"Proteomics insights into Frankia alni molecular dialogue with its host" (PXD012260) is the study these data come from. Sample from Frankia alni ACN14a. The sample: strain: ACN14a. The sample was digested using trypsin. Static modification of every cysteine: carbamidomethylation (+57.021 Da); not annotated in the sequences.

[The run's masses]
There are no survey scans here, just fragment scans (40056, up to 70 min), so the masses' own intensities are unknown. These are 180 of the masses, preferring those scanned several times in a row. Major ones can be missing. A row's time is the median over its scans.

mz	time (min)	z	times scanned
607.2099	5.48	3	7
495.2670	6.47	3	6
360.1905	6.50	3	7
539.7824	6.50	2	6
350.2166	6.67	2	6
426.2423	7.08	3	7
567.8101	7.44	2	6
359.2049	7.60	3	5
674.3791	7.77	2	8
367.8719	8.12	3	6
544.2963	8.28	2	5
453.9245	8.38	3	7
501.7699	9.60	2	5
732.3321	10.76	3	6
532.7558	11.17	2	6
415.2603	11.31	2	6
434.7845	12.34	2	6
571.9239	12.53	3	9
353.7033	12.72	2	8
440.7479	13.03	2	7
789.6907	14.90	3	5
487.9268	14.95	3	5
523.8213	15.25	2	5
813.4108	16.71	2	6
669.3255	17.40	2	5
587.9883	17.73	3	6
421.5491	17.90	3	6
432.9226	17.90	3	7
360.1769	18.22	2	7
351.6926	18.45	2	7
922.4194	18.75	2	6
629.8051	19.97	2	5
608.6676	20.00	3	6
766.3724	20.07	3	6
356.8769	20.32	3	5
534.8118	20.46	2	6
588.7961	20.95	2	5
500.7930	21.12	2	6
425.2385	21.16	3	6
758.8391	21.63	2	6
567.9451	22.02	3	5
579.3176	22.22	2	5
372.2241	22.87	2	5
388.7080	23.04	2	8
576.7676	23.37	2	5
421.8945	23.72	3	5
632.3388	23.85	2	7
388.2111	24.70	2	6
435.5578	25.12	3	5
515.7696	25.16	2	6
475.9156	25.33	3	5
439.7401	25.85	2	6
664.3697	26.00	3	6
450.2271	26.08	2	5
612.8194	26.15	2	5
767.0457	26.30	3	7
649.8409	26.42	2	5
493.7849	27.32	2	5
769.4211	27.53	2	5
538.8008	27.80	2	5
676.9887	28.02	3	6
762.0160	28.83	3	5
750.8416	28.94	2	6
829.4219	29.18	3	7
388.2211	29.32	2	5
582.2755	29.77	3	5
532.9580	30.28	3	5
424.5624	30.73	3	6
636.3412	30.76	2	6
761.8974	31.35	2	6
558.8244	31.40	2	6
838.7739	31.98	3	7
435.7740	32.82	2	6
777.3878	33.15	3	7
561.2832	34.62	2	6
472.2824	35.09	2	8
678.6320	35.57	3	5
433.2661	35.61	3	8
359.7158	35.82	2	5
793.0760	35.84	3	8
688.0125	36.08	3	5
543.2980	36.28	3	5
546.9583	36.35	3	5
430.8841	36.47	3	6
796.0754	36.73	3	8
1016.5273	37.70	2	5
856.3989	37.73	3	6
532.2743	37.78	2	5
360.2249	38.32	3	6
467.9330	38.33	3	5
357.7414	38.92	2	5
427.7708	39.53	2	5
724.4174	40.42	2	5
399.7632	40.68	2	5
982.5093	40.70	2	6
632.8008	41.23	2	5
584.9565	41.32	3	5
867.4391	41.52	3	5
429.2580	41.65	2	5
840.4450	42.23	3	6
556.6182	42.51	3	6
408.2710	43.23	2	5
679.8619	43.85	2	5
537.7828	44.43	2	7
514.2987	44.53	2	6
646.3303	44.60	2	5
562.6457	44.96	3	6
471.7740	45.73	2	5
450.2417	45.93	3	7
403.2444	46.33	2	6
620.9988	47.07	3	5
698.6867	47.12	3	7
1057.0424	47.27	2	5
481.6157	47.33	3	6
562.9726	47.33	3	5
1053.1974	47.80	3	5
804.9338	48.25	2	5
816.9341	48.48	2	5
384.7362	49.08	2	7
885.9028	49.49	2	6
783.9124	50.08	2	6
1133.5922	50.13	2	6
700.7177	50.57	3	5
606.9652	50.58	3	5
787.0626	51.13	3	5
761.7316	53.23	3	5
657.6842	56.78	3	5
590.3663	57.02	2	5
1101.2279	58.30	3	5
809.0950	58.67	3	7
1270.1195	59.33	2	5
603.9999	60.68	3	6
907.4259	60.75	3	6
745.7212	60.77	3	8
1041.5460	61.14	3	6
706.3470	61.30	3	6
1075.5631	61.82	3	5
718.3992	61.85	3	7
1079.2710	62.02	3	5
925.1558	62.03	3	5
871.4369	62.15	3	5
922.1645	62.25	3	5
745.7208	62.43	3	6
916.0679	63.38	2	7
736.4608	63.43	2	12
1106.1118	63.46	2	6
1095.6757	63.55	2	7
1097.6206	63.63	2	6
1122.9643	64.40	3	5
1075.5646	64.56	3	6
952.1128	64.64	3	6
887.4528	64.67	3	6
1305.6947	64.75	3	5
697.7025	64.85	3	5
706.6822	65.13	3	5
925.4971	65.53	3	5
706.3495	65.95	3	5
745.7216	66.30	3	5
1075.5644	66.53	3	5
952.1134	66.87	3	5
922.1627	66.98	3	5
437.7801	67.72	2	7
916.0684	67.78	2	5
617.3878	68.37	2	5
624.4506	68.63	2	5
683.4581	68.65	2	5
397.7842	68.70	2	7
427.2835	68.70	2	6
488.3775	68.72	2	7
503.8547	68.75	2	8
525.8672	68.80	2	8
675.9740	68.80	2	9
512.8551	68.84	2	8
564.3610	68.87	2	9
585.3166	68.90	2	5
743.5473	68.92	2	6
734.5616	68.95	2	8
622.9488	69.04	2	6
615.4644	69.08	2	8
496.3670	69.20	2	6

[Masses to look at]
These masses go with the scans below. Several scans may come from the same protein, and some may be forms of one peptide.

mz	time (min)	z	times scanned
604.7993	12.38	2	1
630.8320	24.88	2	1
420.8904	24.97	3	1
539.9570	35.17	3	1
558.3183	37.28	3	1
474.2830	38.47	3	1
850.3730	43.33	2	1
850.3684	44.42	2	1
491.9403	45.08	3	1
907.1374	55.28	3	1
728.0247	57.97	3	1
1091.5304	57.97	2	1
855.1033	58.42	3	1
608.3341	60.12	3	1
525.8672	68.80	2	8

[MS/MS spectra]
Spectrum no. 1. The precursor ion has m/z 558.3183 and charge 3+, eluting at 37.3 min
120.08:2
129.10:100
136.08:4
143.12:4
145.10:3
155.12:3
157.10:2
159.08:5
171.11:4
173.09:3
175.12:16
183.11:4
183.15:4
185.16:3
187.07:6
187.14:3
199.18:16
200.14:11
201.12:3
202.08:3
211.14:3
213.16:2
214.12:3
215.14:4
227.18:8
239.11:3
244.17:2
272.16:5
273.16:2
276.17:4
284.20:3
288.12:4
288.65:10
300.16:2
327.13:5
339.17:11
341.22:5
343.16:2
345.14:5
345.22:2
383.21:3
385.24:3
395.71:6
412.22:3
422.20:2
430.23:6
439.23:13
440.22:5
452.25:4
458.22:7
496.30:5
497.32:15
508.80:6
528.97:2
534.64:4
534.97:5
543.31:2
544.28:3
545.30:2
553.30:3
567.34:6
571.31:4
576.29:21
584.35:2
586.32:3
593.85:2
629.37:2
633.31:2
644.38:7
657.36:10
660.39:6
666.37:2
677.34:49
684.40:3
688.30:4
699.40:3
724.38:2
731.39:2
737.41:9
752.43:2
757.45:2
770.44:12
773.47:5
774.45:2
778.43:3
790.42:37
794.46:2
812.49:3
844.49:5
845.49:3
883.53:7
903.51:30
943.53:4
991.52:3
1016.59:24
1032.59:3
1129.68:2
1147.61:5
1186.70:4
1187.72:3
Possible sequences:
#1 AKGETGILLITHYTR (secure)
Matched peaks:
imm(Y) 136.08
internal-GI-CO 143.12
internal-TG 159.08
internal-GI 171.11
y1 175.12
b2-NH3 183.11
internal-GE 187.07
internal-IT-CO 187.14
b2 200.14
internal-IT 215.14
internal-TH 239.11
internal-TGI 272.16
y2 276.17
internal-GIL 284.20
internal-GET 288.12
y4^2 288.65
y5^2 339.17
internal-GETG 345.14
internal-TGIL 385.24
y6^2 395.71
y3-NH3 422.20
y3 439.23
y7^2 452.25
y8^2 508.80
b6 544.28
y4 576.29
y10^2 593.85
a7 629.37
y11^2 644.38
b7 657.36
y5 677.34
b13^2 699.40
y13^2 737.41
b8-H2O 752.43
b8 770.44
y6 790.42
b9 883.53
y7 903.51
y8 1016.59
y9 1129.68
y10 1186.70
Likely also present: ILSGGVDSTALYPPKR, 3+, precursor 558.65. Ions: b2 227.18, y4 497.32, y6 773.47, y9 1032.59, y10 1147.61

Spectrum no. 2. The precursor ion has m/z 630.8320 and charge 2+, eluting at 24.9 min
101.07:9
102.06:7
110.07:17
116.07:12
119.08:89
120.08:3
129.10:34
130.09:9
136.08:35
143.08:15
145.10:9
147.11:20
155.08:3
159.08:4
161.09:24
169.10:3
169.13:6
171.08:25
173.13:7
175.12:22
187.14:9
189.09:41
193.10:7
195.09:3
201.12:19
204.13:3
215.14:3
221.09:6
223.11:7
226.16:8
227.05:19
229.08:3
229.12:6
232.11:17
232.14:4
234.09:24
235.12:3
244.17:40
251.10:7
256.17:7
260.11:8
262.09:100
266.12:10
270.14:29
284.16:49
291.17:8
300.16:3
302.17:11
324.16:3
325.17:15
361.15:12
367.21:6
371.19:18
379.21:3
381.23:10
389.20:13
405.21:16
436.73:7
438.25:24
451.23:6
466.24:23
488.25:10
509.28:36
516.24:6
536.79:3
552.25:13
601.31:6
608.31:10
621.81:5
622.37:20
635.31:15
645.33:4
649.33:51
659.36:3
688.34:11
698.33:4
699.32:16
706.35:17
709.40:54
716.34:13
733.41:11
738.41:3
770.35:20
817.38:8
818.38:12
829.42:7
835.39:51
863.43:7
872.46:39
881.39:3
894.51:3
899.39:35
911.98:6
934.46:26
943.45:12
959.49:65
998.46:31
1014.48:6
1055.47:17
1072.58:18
Possible sequences:
#1 STLSYSIAGHPK (secure)
Matched peaks:
imm(H) 110.07
y1-H2O 129.10
y1-NH3 130.09
imm(Y) 136.08
y1 147.11
a2 161.09
b2-H2O 171.08
b2 189.09
y2-H2O 226.16
y2 244.17
internal-AGH 266.12
b3-H2O 284.16
b3 302.17
b4-H2O 371.19
internal-IAGH 379.21
y3 381.23
b4 389.20
y8^2 436.73
y4 438.25
y5 509.28
y10^2 536.79
y6 622.37
y7 709.40
y8 872.46
y9 959.49
y10 1072.58
Likely also present: TCVEAFM[Oxidation]NSGK, 2+, precursor 630.27. Ions: y2 204.13, b2 262.09, y3 291.17, b3 361.15, y4 405.21, y6 699.32, y7 770.35, y8 899.39, y9 998.46

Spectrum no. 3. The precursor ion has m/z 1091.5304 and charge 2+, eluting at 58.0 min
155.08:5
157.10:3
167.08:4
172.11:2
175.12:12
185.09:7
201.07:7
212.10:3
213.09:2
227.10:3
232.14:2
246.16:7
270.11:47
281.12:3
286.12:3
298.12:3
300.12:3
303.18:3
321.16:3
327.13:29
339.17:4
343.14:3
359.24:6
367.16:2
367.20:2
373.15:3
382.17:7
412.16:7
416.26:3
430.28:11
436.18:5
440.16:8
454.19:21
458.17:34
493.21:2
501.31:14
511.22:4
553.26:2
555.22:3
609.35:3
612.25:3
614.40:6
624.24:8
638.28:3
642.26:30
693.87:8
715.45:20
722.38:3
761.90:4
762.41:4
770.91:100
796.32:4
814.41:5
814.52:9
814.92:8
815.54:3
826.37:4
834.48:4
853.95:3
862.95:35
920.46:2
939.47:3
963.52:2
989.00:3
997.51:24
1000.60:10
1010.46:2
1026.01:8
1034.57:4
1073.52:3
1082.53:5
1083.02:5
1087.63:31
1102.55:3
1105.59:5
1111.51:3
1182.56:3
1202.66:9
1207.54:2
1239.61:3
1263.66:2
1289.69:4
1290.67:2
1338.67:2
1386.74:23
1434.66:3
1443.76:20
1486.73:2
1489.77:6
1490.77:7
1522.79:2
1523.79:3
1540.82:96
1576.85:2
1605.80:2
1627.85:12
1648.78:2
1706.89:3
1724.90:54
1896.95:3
Possible sequences:
#1 MGPGDPSPGPSDSWVTLAALAR (secure)
Matched peaks:
internal-GP 155.08
internal-PS-CO 157.10
internal-PS-H2O 167.08
y1 175.12
internal-PS 185.09
internal-GPG 212.10
internal-DP 213.09
y2 246.16
internal-PGD 270.11
b3 286.12
internal-DPS 300.12
internal-GPGD 327.13
internal-PSPG 339.17
b4 343.14
y3 359.24
internal-PGDP 367.16
y4 430.28
b5-H2O 440.16
internal-PGDPS 454.19
b5 458.17
y5 501.31
b6 555.22
y6 614.40
b7-H2O 624.24
b7 642.26
y13^2 693.87
y7 715.45
y14^2 722.38
y15-H2O^2 761.90
y15-H2O^2 13C 762.41
y15^2 770.91
b9 796.32
y8 814.52
y17-H2O^2 853.95
y17^2 862.95
y18^2 920.46
y20-NH3^2 989.00
y20^2 997.51
y9 1000.60
y21^2 1026.01
p-H2O^2 1082.53
p-NH3^2 1083.02
y10 1087.63
y11 1202.66
y12 1289.69
y13 1386.74
y14 1443.76
y15-H2O 1522.79
y15-NH3 1523.79
y15 1540.82
y16 1627.85
y17-H2O 1706.89
y17 1724.90
y19 1896.95

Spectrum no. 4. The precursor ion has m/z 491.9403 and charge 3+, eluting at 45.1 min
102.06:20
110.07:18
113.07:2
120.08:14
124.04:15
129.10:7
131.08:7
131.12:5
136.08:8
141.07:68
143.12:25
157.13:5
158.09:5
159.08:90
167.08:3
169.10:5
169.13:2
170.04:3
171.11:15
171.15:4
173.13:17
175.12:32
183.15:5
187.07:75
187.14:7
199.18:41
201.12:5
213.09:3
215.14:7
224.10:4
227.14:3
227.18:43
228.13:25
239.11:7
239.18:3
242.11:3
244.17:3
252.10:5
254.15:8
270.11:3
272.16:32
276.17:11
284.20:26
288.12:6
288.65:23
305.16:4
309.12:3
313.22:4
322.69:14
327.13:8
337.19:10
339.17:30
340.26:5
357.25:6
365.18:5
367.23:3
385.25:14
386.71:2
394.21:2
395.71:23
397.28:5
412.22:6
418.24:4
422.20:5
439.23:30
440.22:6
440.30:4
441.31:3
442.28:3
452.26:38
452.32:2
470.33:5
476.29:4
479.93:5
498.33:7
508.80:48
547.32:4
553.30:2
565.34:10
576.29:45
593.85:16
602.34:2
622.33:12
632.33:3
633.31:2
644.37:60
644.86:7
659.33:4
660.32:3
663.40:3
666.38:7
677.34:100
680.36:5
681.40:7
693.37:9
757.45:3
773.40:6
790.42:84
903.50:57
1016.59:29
Against scan 1, this peptide measures about 199.13 Da lighter. The peaks in common include scan 1's y6, y6^2, y7, y7^2, y8, y8^2, y10^2 and y11^2.
Possible sequences:
#1 GETGILLITHYTR (secure)
Matched peaks:
imm(E) 102.06
imm(H) 110.07
imm(Y) 136.08
internal-GI-CO 143.12
y1-NH3 158.09
a2 159.08
internal-GI 171.11
y1 175.12
b2 187.07
internal-IT-CO 187.14
internal-IL-CO 199.18
internal-IT 215.14
internal-IL 227.18
internal-TH 239.11
internal-TGI-H2O 254.15
b3-H2O 270.11
internal-TGI 272.16
y2 276.17
internal-GIL 284.20
b3 288.12
y4^2 288.65
b4-H2O 327.13
y5^2 339.17
internal-ILL 340.26
internal-TGIL 385.25
y6-H2O^2 386.71
y6^2 395.71
internal-GILL 397.28
y3-NH3 422.20
y3 439.23
internal-LLIT 441.31
y7^2 452.26
y8^2 508.80
b6-H2O 553.30
y9^2 565.34
y4 576.29
y10^2 593.85
y11^2 644.37
y5-NH3 660.32
b7-H2O 666.38
y5 677.34
y6 790.42
y7 903.50
y8 1016.59

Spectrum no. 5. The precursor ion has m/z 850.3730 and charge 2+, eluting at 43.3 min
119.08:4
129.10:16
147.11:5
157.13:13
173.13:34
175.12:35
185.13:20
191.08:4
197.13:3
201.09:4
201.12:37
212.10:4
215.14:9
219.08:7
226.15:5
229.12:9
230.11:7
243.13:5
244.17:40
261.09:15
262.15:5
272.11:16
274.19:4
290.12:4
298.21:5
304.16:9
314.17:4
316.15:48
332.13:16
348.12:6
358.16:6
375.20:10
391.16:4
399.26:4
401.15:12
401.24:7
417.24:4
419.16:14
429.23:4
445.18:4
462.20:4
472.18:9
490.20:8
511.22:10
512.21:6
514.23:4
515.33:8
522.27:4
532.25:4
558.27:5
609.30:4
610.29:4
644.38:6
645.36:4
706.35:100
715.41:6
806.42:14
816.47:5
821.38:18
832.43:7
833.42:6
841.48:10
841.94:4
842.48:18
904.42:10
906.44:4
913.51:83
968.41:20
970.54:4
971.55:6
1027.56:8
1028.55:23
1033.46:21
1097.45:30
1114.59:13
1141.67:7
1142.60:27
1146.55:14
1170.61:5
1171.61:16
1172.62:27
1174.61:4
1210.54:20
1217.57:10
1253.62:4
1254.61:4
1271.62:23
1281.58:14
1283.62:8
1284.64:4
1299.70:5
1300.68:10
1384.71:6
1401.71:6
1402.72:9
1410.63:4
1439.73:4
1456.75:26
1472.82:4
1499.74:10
Possible sequences:
#1 ASMEALEM[Oxidation]DPSFAER (secure)
Matched peaks:
y1 175.12
b3-H2O 272.11
b3 290.12
y2 304.16
internal-EAL 314.17
internal-MEA 332.13
internal-SME 348.12
y3 375.20
a4 391.16
b4-H2O 401.15
b4 419.16
a5 462.20
b5-H2O 472.18
b5 490.20
y4 522.27
y5 609.30
y6 706.35
y7 821.38
y8-CH4SO 904.42
y8 968.41
y9-CH4SO 1033.46
y9 1097.45
y10-CH4SO 1146.55
y10 1210.54
y11-CH4SO 1217.57
y11 1281.58
y12 1410.63
Likely also present: AIITQGSGGAPVEVIER, 2+, precursor 848.97. Ions: b2 185.13, b3 298.21, b4 399.26, y7 841.48, y12 1170.61

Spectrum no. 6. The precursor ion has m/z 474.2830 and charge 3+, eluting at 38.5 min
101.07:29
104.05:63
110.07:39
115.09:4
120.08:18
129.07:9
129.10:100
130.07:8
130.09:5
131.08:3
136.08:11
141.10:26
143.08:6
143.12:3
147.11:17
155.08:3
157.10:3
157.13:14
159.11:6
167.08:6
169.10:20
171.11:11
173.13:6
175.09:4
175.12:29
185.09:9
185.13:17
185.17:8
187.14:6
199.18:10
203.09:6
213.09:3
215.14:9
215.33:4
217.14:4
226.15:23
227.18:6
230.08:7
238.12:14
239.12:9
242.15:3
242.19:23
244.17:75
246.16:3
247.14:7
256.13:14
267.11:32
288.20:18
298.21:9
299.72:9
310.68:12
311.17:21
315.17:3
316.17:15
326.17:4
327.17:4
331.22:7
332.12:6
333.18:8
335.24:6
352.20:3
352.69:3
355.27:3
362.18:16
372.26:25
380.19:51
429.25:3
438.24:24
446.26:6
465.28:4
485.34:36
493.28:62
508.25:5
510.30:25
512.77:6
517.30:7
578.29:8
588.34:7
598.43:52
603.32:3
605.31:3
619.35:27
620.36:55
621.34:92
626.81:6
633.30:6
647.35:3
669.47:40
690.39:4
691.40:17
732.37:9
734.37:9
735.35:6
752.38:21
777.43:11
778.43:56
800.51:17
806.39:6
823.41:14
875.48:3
Possible sequences:
#1 HEILQMALLKPK (secure)
Matched peaks:
imm(Q) 101.07
imm(M) 104.05
imm(H) 110.07
y1-H2O 129.10
y1-NH3 130.09
y1 147.11
internal-AL-CO 157.13
internal-MA-CO 175.09
internal-AL 185.13
internal-IL-CO 199.18
internal-MA 203.09
y2-H2O 226.15
internal-IL 227.18
a2 239.12
internal-LQ 242.15
internal-LK 242.19
y2 244.17
b4^2 247.14
b2 267.11
internal-ALL 298.21
y5^2 299.72
b5^2 311.17
internal-MAL 316.17
y6^2 335.24
a3 352.20
internal-LLK 355.27
b3-H2O 362.18
y3 372.26
b3 380.19
internal-MALL 429.25
a4 465.28
y4 485.34
b4 493.28
y5 598.43
b5-H2O 603.32
b5 621.34
y6 669.47
b6-H2O 734.37
b6-NH3 735.35
b6 752.38
y7 800.51
b7-NH3 806.39
b7 823.41

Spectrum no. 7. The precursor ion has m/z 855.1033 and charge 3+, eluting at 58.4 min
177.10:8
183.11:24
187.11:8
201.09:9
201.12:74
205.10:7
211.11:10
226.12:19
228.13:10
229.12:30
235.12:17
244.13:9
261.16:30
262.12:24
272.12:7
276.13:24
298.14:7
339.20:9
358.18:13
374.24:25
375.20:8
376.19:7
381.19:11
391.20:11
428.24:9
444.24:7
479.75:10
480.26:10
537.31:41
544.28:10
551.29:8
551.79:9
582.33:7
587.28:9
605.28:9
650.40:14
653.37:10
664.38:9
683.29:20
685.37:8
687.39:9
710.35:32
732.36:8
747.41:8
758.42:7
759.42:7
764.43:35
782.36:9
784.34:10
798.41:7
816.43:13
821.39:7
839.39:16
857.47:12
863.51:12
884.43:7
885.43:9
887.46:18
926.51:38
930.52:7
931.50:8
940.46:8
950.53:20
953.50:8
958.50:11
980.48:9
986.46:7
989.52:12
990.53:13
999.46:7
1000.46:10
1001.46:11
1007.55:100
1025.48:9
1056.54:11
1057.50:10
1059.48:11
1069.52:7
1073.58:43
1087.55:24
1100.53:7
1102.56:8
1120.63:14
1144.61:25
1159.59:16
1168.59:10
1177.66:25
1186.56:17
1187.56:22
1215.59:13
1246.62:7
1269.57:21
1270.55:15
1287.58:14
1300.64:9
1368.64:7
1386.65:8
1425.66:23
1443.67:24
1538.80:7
Possible sequences:
#1 TPQLAAAYAAEFNAAFAPAEVVGQR (secure)
Matched peaks:
y8^2 428.24
b6 582.33
b7 653.37
y6 687.39
y7 758.42
b8-H2O 798.41
b8 816.43
b9 887.46
y9 926.51
b10 958.50
y10-NH3 1056.54
b11-H2O 1069.52
y10 1073.58
b11 1087.55
y11 1144.61
Likely also present: EVFQTPHWFDVGIGSVNLYLNK, 3+, precursor 855.10. Ions: b2 229.12, y2 261.16, y3 374.24, y4 537.31, y6 764.43, y7 863.51, y8 950.53, y9 1007.55, b8 1025.48, y11 1177.66, b10 1287.58, b11 1386.65, b12 1443.67

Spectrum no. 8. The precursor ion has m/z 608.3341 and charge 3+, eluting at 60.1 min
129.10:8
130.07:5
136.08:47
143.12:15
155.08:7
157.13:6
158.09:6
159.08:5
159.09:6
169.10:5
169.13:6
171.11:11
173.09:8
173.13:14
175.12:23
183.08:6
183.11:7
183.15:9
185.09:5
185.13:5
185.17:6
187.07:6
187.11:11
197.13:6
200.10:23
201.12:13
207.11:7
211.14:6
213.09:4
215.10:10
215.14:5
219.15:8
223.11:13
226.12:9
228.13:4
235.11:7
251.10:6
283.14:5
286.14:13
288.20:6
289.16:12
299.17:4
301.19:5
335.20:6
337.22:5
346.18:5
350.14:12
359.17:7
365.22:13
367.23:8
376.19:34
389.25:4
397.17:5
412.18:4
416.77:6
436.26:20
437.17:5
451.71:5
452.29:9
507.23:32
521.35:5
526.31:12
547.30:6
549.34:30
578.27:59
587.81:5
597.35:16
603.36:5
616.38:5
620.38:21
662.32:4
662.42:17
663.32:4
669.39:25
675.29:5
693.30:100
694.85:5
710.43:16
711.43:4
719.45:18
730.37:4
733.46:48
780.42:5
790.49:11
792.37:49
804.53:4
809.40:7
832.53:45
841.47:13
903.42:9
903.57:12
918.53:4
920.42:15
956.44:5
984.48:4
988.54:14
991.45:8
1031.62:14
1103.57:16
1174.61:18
Possible sequences:
#1 LPGPLAIAVAQVDAMSGGR (secure)
Matched peaks:
internal-AV-CO 143.12
internal-PG 155.08
internal-LA-CO 157.13
y1-NH3 158.09
internal-DA-CO 159.08
internal-AV 171.11
y1 175.12
a2 183.15
internal-LA 185.13
internal-DA 187.07
internal-VD-CO 187.11
internal-AQ 200.10
b2 211.14
internal-VD 215.10
internal-QV 228.13
internal-VDA 286.14
y3 289.16
internal-VAQ 299.17
a4 337.22
y4-NH3 359.17
b4 365.22
y4 376.19
internal-PGPLA 436.26
y9-H2O^2 451.71
y5 507.23
a6 521.35
b6 549.34
y6 578.27
b7 662.42
y7-H2O 675.29
y7 693.30
b8 733.46
y8 792.37
a9 804.53
b9 832.53
b10 903.57
y9 920.42
b11 1031.62

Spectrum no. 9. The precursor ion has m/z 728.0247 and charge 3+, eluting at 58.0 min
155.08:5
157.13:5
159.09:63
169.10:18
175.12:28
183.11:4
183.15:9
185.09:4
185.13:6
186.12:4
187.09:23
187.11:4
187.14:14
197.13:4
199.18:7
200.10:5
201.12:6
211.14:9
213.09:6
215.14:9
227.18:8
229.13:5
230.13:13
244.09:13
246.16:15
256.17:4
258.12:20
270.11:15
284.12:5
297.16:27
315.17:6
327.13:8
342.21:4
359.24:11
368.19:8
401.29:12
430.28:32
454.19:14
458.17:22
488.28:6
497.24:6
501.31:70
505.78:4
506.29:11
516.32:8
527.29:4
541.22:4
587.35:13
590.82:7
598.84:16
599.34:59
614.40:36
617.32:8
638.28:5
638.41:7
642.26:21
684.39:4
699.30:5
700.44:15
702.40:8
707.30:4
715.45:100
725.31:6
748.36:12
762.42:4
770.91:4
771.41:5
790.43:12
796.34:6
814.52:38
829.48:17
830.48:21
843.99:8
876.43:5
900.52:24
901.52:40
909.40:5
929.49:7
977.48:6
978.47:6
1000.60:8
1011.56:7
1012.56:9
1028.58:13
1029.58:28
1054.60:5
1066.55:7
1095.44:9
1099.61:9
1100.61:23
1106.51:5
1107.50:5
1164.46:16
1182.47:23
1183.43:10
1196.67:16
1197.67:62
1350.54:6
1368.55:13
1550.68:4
Same neutral mass as scan 3, at another charge and at about the same time. Shared peaks include scan 3's y3, y4, y5, y6, y7, y8, y9 and y15^2.
Possible sequences:
#1 MGPGDPSPGPSDSWVTLAALAR (secure)
Matched peaks:
imm(W) 159.09
y1 175.12
y2-NH3 229.13
y2 246.16
internal-LAA 256.17
a3 258.12
internal-PGD 270.11
internal-GPGD 327.13
y3-NH3 342.21
y3 359.24
y4 430.28
internal-PGDPS 454.19
b5 458.17
y5 501.31
internal-PGPSDS 541.22
y6 614.40
b7 642.26
y7 715.45
y15^2 770.91
y15^2 13C 771.41
y8 814.52
y9 1000.60
b12 1095.44
b13-H2O 1164.46
b13 1182.47
b14-H2O 1350.54
b14 1368.55

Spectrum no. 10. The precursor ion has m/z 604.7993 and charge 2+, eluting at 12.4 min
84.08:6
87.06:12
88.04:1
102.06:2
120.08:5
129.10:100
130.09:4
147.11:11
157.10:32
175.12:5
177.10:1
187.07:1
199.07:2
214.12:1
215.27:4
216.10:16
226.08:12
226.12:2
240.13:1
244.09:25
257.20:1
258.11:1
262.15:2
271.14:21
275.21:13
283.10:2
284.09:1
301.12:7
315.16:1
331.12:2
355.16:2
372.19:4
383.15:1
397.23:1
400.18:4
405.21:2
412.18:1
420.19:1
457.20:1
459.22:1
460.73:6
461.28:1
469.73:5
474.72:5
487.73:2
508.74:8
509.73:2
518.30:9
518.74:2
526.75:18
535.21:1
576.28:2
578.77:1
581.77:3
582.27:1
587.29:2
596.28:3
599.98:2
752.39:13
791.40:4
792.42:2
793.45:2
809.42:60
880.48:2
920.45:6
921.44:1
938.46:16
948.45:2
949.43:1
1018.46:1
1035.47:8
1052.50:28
Possible sequences:
#1 GVNEGFSGGEKK (secure)
Matched peaks:
imm(K-NH3) 84.08
imm(N) 87.06
imm(E) 102.06
imm(F) 120.08
a2 129.10
y1-NH3 130.09
y1 147.11
b2 157.10
internal-EG 187.07
internal-VN 214.12
internal-NE-CO 216.10
internal-NE-H2O 226.08
internal-NE 244.09
y2-H2O 257.20
b3 271.14
y2 275.21
internal-NEG-H2O 283.10
internal-NEG 301.12
internal-SGGE 331.12
a4 372.19
b4-NH3 383.15
b4 400.18
y8^2 405.21
b5 457.20
y9-H2O^2 460.73
y9^2 469.73
y10^2 526.75
y7 752.39
y8-H2O 791.40
y8 809.42
y9-H2O 920.45
y9 938.46
y10-NH3 1035.47
y10 1052.50

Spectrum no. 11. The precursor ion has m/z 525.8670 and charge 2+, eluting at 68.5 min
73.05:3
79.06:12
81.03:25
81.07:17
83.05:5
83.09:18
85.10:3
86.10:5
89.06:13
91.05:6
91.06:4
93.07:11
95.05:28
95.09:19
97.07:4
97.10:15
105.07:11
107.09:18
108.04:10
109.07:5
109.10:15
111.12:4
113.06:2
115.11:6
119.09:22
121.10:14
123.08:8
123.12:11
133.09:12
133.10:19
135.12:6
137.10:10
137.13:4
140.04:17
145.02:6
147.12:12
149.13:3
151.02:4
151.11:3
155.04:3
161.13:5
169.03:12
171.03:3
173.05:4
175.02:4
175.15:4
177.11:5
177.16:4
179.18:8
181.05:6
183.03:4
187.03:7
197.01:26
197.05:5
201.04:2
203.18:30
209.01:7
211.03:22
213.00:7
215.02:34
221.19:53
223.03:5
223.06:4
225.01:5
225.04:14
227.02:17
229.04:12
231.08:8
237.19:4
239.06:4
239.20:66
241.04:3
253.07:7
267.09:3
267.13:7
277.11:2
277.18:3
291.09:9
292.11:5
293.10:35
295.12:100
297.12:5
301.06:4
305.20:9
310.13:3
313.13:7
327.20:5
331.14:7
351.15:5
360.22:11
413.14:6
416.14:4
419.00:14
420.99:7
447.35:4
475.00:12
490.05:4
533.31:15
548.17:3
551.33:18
Possible sequences: not identified

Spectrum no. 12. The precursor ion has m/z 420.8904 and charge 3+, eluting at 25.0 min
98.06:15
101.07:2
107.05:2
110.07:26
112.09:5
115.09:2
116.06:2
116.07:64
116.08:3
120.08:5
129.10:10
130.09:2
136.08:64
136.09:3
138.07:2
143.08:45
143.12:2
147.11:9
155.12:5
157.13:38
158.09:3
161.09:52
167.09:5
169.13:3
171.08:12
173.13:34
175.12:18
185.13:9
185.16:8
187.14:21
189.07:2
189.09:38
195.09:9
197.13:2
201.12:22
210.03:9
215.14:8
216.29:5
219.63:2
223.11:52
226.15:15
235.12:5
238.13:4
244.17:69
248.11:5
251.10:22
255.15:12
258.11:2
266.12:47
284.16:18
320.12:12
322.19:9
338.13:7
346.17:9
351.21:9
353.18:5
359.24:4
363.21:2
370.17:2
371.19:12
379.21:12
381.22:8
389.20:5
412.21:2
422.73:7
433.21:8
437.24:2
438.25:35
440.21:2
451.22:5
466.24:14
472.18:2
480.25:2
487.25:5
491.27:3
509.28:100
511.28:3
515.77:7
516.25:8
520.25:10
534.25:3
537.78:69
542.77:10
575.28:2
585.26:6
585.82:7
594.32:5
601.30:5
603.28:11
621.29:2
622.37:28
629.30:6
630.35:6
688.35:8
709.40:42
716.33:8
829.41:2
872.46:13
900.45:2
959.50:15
The same neutral mass as scan 2, at another charge and at about the same time. The peaks in common include scan 2's y2, y3, y4, y5, y6, y7, y8 and y9.
Possible sequences:
#1 STLSYSIAGHPK (secure)
Matched peaks:
imm(H) 110.07
y1-H2O 129.10
y1-NH3 130.09
imm(Y) 136.08
y1 147.11
internal-IA-CO 157.13
a2 161.09
internal-GH-CO 167.09
b2-H2O 171.08
internal-LS-CO 173.13
internal-IA 185.13
internal-TL-CO 187.14
b2 189.09
internal-GH 195.09
internal-TL-H2O 197.13
internal-LS 201.12
internal-TL 215.14
y4^2 219.63
internal-SY-CO 223.11
y2-H2O 226.15
internal-HP 235.12
y2 244.17
internal-SY 251.10
y5^2 255.15
internal-AGH 266.12
b3-H2O 284.16
internal-SYS-H2O 320.12
internal-SYS 338.13
y3-H2O 363.21
b4-H2O 371.19
internal-IAGH 379.21
y3 381.22
b4 389.20
y4 438.25
internal-LSYS 451.22
y9^2 480.25
y5 509.28
b5-H2O 534.25
b6-H2O 621.29
y6 622.37
y7 709.40
y8 872.46
y9 959.50

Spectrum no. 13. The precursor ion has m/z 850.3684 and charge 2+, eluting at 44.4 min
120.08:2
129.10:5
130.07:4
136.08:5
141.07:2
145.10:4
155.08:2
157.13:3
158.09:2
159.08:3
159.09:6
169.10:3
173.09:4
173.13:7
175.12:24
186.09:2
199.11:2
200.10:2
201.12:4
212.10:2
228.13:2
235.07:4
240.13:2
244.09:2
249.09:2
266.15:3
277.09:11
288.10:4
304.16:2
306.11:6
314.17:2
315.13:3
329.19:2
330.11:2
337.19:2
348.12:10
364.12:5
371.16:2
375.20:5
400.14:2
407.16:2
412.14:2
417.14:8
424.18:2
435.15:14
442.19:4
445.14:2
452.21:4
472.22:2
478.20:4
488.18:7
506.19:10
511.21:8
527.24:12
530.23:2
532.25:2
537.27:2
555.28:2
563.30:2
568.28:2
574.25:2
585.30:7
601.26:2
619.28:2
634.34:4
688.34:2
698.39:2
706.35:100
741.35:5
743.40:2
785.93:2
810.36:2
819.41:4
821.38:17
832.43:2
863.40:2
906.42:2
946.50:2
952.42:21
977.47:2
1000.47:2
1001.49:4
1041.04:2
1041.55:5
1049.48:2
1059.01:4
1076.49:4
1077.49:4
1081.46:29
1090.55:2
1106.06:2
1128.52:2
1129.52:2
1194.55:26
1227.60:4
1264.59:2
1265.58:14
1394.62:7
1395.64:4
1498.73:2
Same precursor as scan 5. A modification may sit on another residue here, which would move the fragments between the two sites. Recurring here: that scan's y1, y2, y3, y6 and y7.
Possible sequences:
#1 ASM[Oxidation]EALEMDPSFAER (secure)
Matched peaks:
imm(F) 120.08
b2-H2O 141.07
y1-NH3 158.09
b2 159.08
y1 175.12
internal-SM[Oxidation] 235.07
internal-M[Oxidation]E-CO 249.09
internal-M[Oxidation]E 277.09
b3-H2O 288.10
y2 304.16
b3 306.11
internal-EAL 314.17
internal-M[Oxidation]EA-H2O 330.11
internal-M[Oxidation]EA 348.12
internal-SM[Oxidation]E 364.12
b4-CH4SO 371.16
y3 375.20
a4 407.16
b4-H2O 417.14
b4 435.15
b5-CH4SO 442.19
a5 478.20
b5-H2O 488.18
b5 506.19
b6-CH4SO 555.28
b6-H2O 601.26
b6 619.28
y6-H2O 688.34
y6 706.35
y7 821.38
y8 952.42
y9 1081.46
y10 1194.55
y11 1265.58
y12 1394.62

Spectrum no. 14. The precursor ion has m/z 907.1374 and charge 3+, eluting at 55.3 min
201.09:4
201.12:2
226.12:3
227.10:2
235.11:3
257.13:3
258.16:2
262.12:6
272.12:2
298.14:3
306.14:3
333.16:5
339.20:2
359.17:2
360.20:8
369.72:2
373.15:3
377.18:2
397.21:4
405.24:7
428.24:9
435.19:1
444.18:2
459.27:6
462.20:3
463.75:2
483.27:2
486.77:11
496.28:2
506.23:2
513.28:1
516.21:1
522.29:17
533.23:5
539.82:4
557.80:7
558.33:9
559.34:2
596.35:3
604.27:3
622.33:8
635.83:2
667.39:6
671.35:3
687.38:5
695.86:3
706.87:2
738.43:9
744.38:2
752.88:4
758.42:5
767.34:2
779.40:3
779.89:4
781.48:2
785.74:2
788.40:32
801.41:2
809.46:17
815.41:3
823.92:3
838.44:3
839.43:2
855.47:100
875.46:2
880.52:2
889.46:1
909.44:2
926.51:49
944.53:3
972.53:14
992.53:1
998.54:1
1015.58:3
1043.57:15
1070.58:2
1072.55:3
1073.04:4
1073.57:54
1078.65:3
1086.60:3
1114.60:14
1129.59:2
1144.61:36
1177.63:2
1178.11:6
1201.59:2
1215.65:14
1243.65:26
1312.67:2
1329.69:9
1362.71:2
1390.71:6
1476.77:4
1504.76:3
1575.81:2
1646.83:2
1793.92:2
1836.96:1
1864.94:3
Against scan 7, this peptide measures about 156.10 Da heavier. The peaks in common include scan 7's y6, y7, y8^2, y9, y10 and y11. Shifted by that mass: that scan's b6 to 738.43 (b7 here), b7 to 809.46 (b8 here), b8 to 972.53 (b9 here), b9 to 1043.57 (b10 here), b10 to 1114.60 (b11 here).
Possible sequences:
#1 RTPQLAAAYAAEFNAAFAPAEVVGQR (secure)
Matched peaks:
internal-AE 201.09
internal-PQ 226.12
internal-AY 235.11
internal-NAA 257.13
b2 258.16
internal-FN 262.12
internal-AAE 272.12
internal-PAE 298.14
internal-AAY 306.14
internal-FNA 333.16
internal-PQL 339.20
y3 360.20
b7^2 369.72
internal-AAAY 377.18
internal-PAEV 397.21
b8^2 405.24
y8^2 428.24
internal-YAAE 435.19
y4 459.27
internal-AEFN 462.20
y9^2 463.75
b4 483.27
b9^2 486.77
internal-PAEVV 496.28
b10-H2O^2 513.28
b10^2 522.29
b11^2 557.80
b5 596.35
b12^2 622.33
b6 667.39
y6 687.38
b13^2 695.86
b7 738.43
b14-NH3^2 744.38
b14^2 752.88
y7 758.42
b15-H2O^2 779.40
b15-NH3^2 779.89
b15^2 788.40
b8 809.46
b16-NH3^2 815.41
b16^2 823.92
y8-NH3 838.44
y8 855.47
y9 926.51
a9 944.53
b9 972.53
a10 1015.58
b10 1043.57
y10 1073.57
a11 1086.60
b11 1114.60
y11 1144.61
y12 1215.65
b12 1243.65
y13-NH3 1312.67
y13 1329.69
a13 1362.71
b13 1390.71
y14 1476.77
b14 1504.76
b15 1575.81
b16 1646.83
b18 1864.94

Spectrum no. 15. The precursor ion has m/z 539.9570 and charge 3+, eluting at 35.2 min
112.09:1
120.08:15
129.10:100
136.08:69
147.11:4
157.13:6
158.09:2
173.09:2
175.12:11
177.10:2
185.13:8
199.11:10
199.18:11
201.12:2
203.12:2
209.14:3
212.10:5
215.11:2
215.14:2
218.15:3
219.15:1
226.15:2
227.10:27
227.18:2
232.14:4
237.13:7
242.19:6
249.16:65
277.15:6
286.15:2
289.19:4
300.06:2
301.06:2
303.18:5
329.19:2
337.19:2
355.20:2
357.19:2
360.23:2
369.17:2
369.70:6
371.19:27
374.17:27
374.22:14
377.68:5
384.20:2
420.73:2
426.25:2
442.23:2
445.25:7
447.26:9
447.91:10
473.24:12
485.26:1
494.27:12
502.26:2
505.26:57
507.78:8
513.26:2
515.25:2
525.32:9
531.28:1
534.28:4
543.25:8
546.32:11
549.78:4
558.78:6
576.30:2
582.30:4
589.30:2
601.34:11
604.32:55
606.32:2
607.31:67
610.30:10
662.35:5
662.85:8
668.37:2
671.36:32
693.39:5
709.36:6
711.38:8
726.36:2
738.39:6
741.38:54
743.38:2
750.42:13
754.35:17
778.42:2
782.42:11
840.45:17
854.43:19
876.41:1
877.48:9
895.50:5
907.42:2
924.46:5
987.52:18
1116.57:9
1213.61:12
Possible sequences:
#1 YIKPEFVHVMAAGR (secure)
Matched peaks:
imm(R-NH3) 112.09
imm(F) 120.08
imm(Y) 136.08
y1-NH3 158.09
y1 175.12
internal-PE-CO 199.11
internal-VH-CO 209.14
y2-NH3 215.11
internal-KP 226.15
internal-PE 227.10
y2 232.14
internal-VH 237.13
internal-IK 242.19
a2 249.16
b2 277.15
y3-NH3 286.15
y3 303.18
y4-NH3 357.19
y7^2 371.19
internal-PEF 374.17
y4 374.22
internal-FVH 384.20
y8^2 420.73
y12^3 447.91
internal-PEFV 473.24
y9^2 494.27
internal-KPEF 502.26
y5 505.26
b8^2 507.78
p-NH3^3 534.28
y10-H2O^2 549.78
y10^2 558.78
y6 604.32
y11^2 607.31
internal-PEFVH 610.30
y12-H2O^2 662.35
y12-NH3^2 662.85
y12^2 671.36
internal-PEFVHV 709.36
y7 741.38
b6 778.42
y8 840.45
b7 877.48
y9 987.52
y10 1116.57
y11 1213.61
Likely also present: AERGEPNLGFVSAAAK, 3+, precursor 539.62. Ions: y1 147.11, y2 218.15, y3 289.19, y5 447.26, b5 543.25, y6 546.32, y8 750.42, b7 754.35, b9 924.46

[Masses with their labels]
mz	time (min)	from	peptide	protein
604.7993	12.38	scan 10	GVNEGFSGGEKK	sufC
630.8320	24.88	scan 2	STLSYSIAGHPK	sufC
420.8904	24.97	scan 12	STLSYSIAGHPK	sufC
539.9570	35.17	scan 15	YIKPEFVHVMAAGR	sufC
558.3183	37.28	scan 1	AKGETGILLITHYTR	sufC
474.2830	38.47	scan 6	HEILQMALLKPK	sufC
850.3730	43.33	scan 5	ASMEALEM[Oxidation]DPSFAER	sufC
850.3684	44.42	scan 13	ASM[Oxidation]EALEMDPSFAER	sufC
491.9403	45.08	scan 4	GETGILLITHYTR	sufC
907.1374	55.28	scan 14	RTPQLAAAYAAEFNAAFAPAEVVGQR	Monooxygenase (Q0RGE4)
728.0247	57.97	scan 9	MGPGDPSPGPSDSWVTLAALAR	Monooxygenase (Q0RGE4)
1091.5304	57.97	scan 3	MGPGDPSPGPSDSWVTLAALAR	Monooxygenase (Q0RGE4)
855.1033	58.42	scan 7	TPQLAAAYAAEFNAAFAPAEVVGQR	Monooxygenase (Q0RGE4)
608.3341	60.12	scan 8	LPGPLAIAVAQVDAMSGGR	Monooxygenase (Q0RGE4)
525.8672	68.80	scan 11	unknown	-

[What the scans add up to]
- Scans 1, 2, 4, 5, 6, 10, 12, 13 and 15: 7 peptides of Transport protein associated with Fe-S cluster assembly ATP-binding component (sufC, Q0RH32). These scans cover residues 44-55, 125-151, 153-164, 192-206 and 210-223 of its 260 residues.
- Scans 3, 7, 8, 9 and 14: 4 peptides of Monooxygenase (FRAAL4802, Q0RGE4). These scans cover residues 42-63, 81-99 and 184-209 of its 311 residues.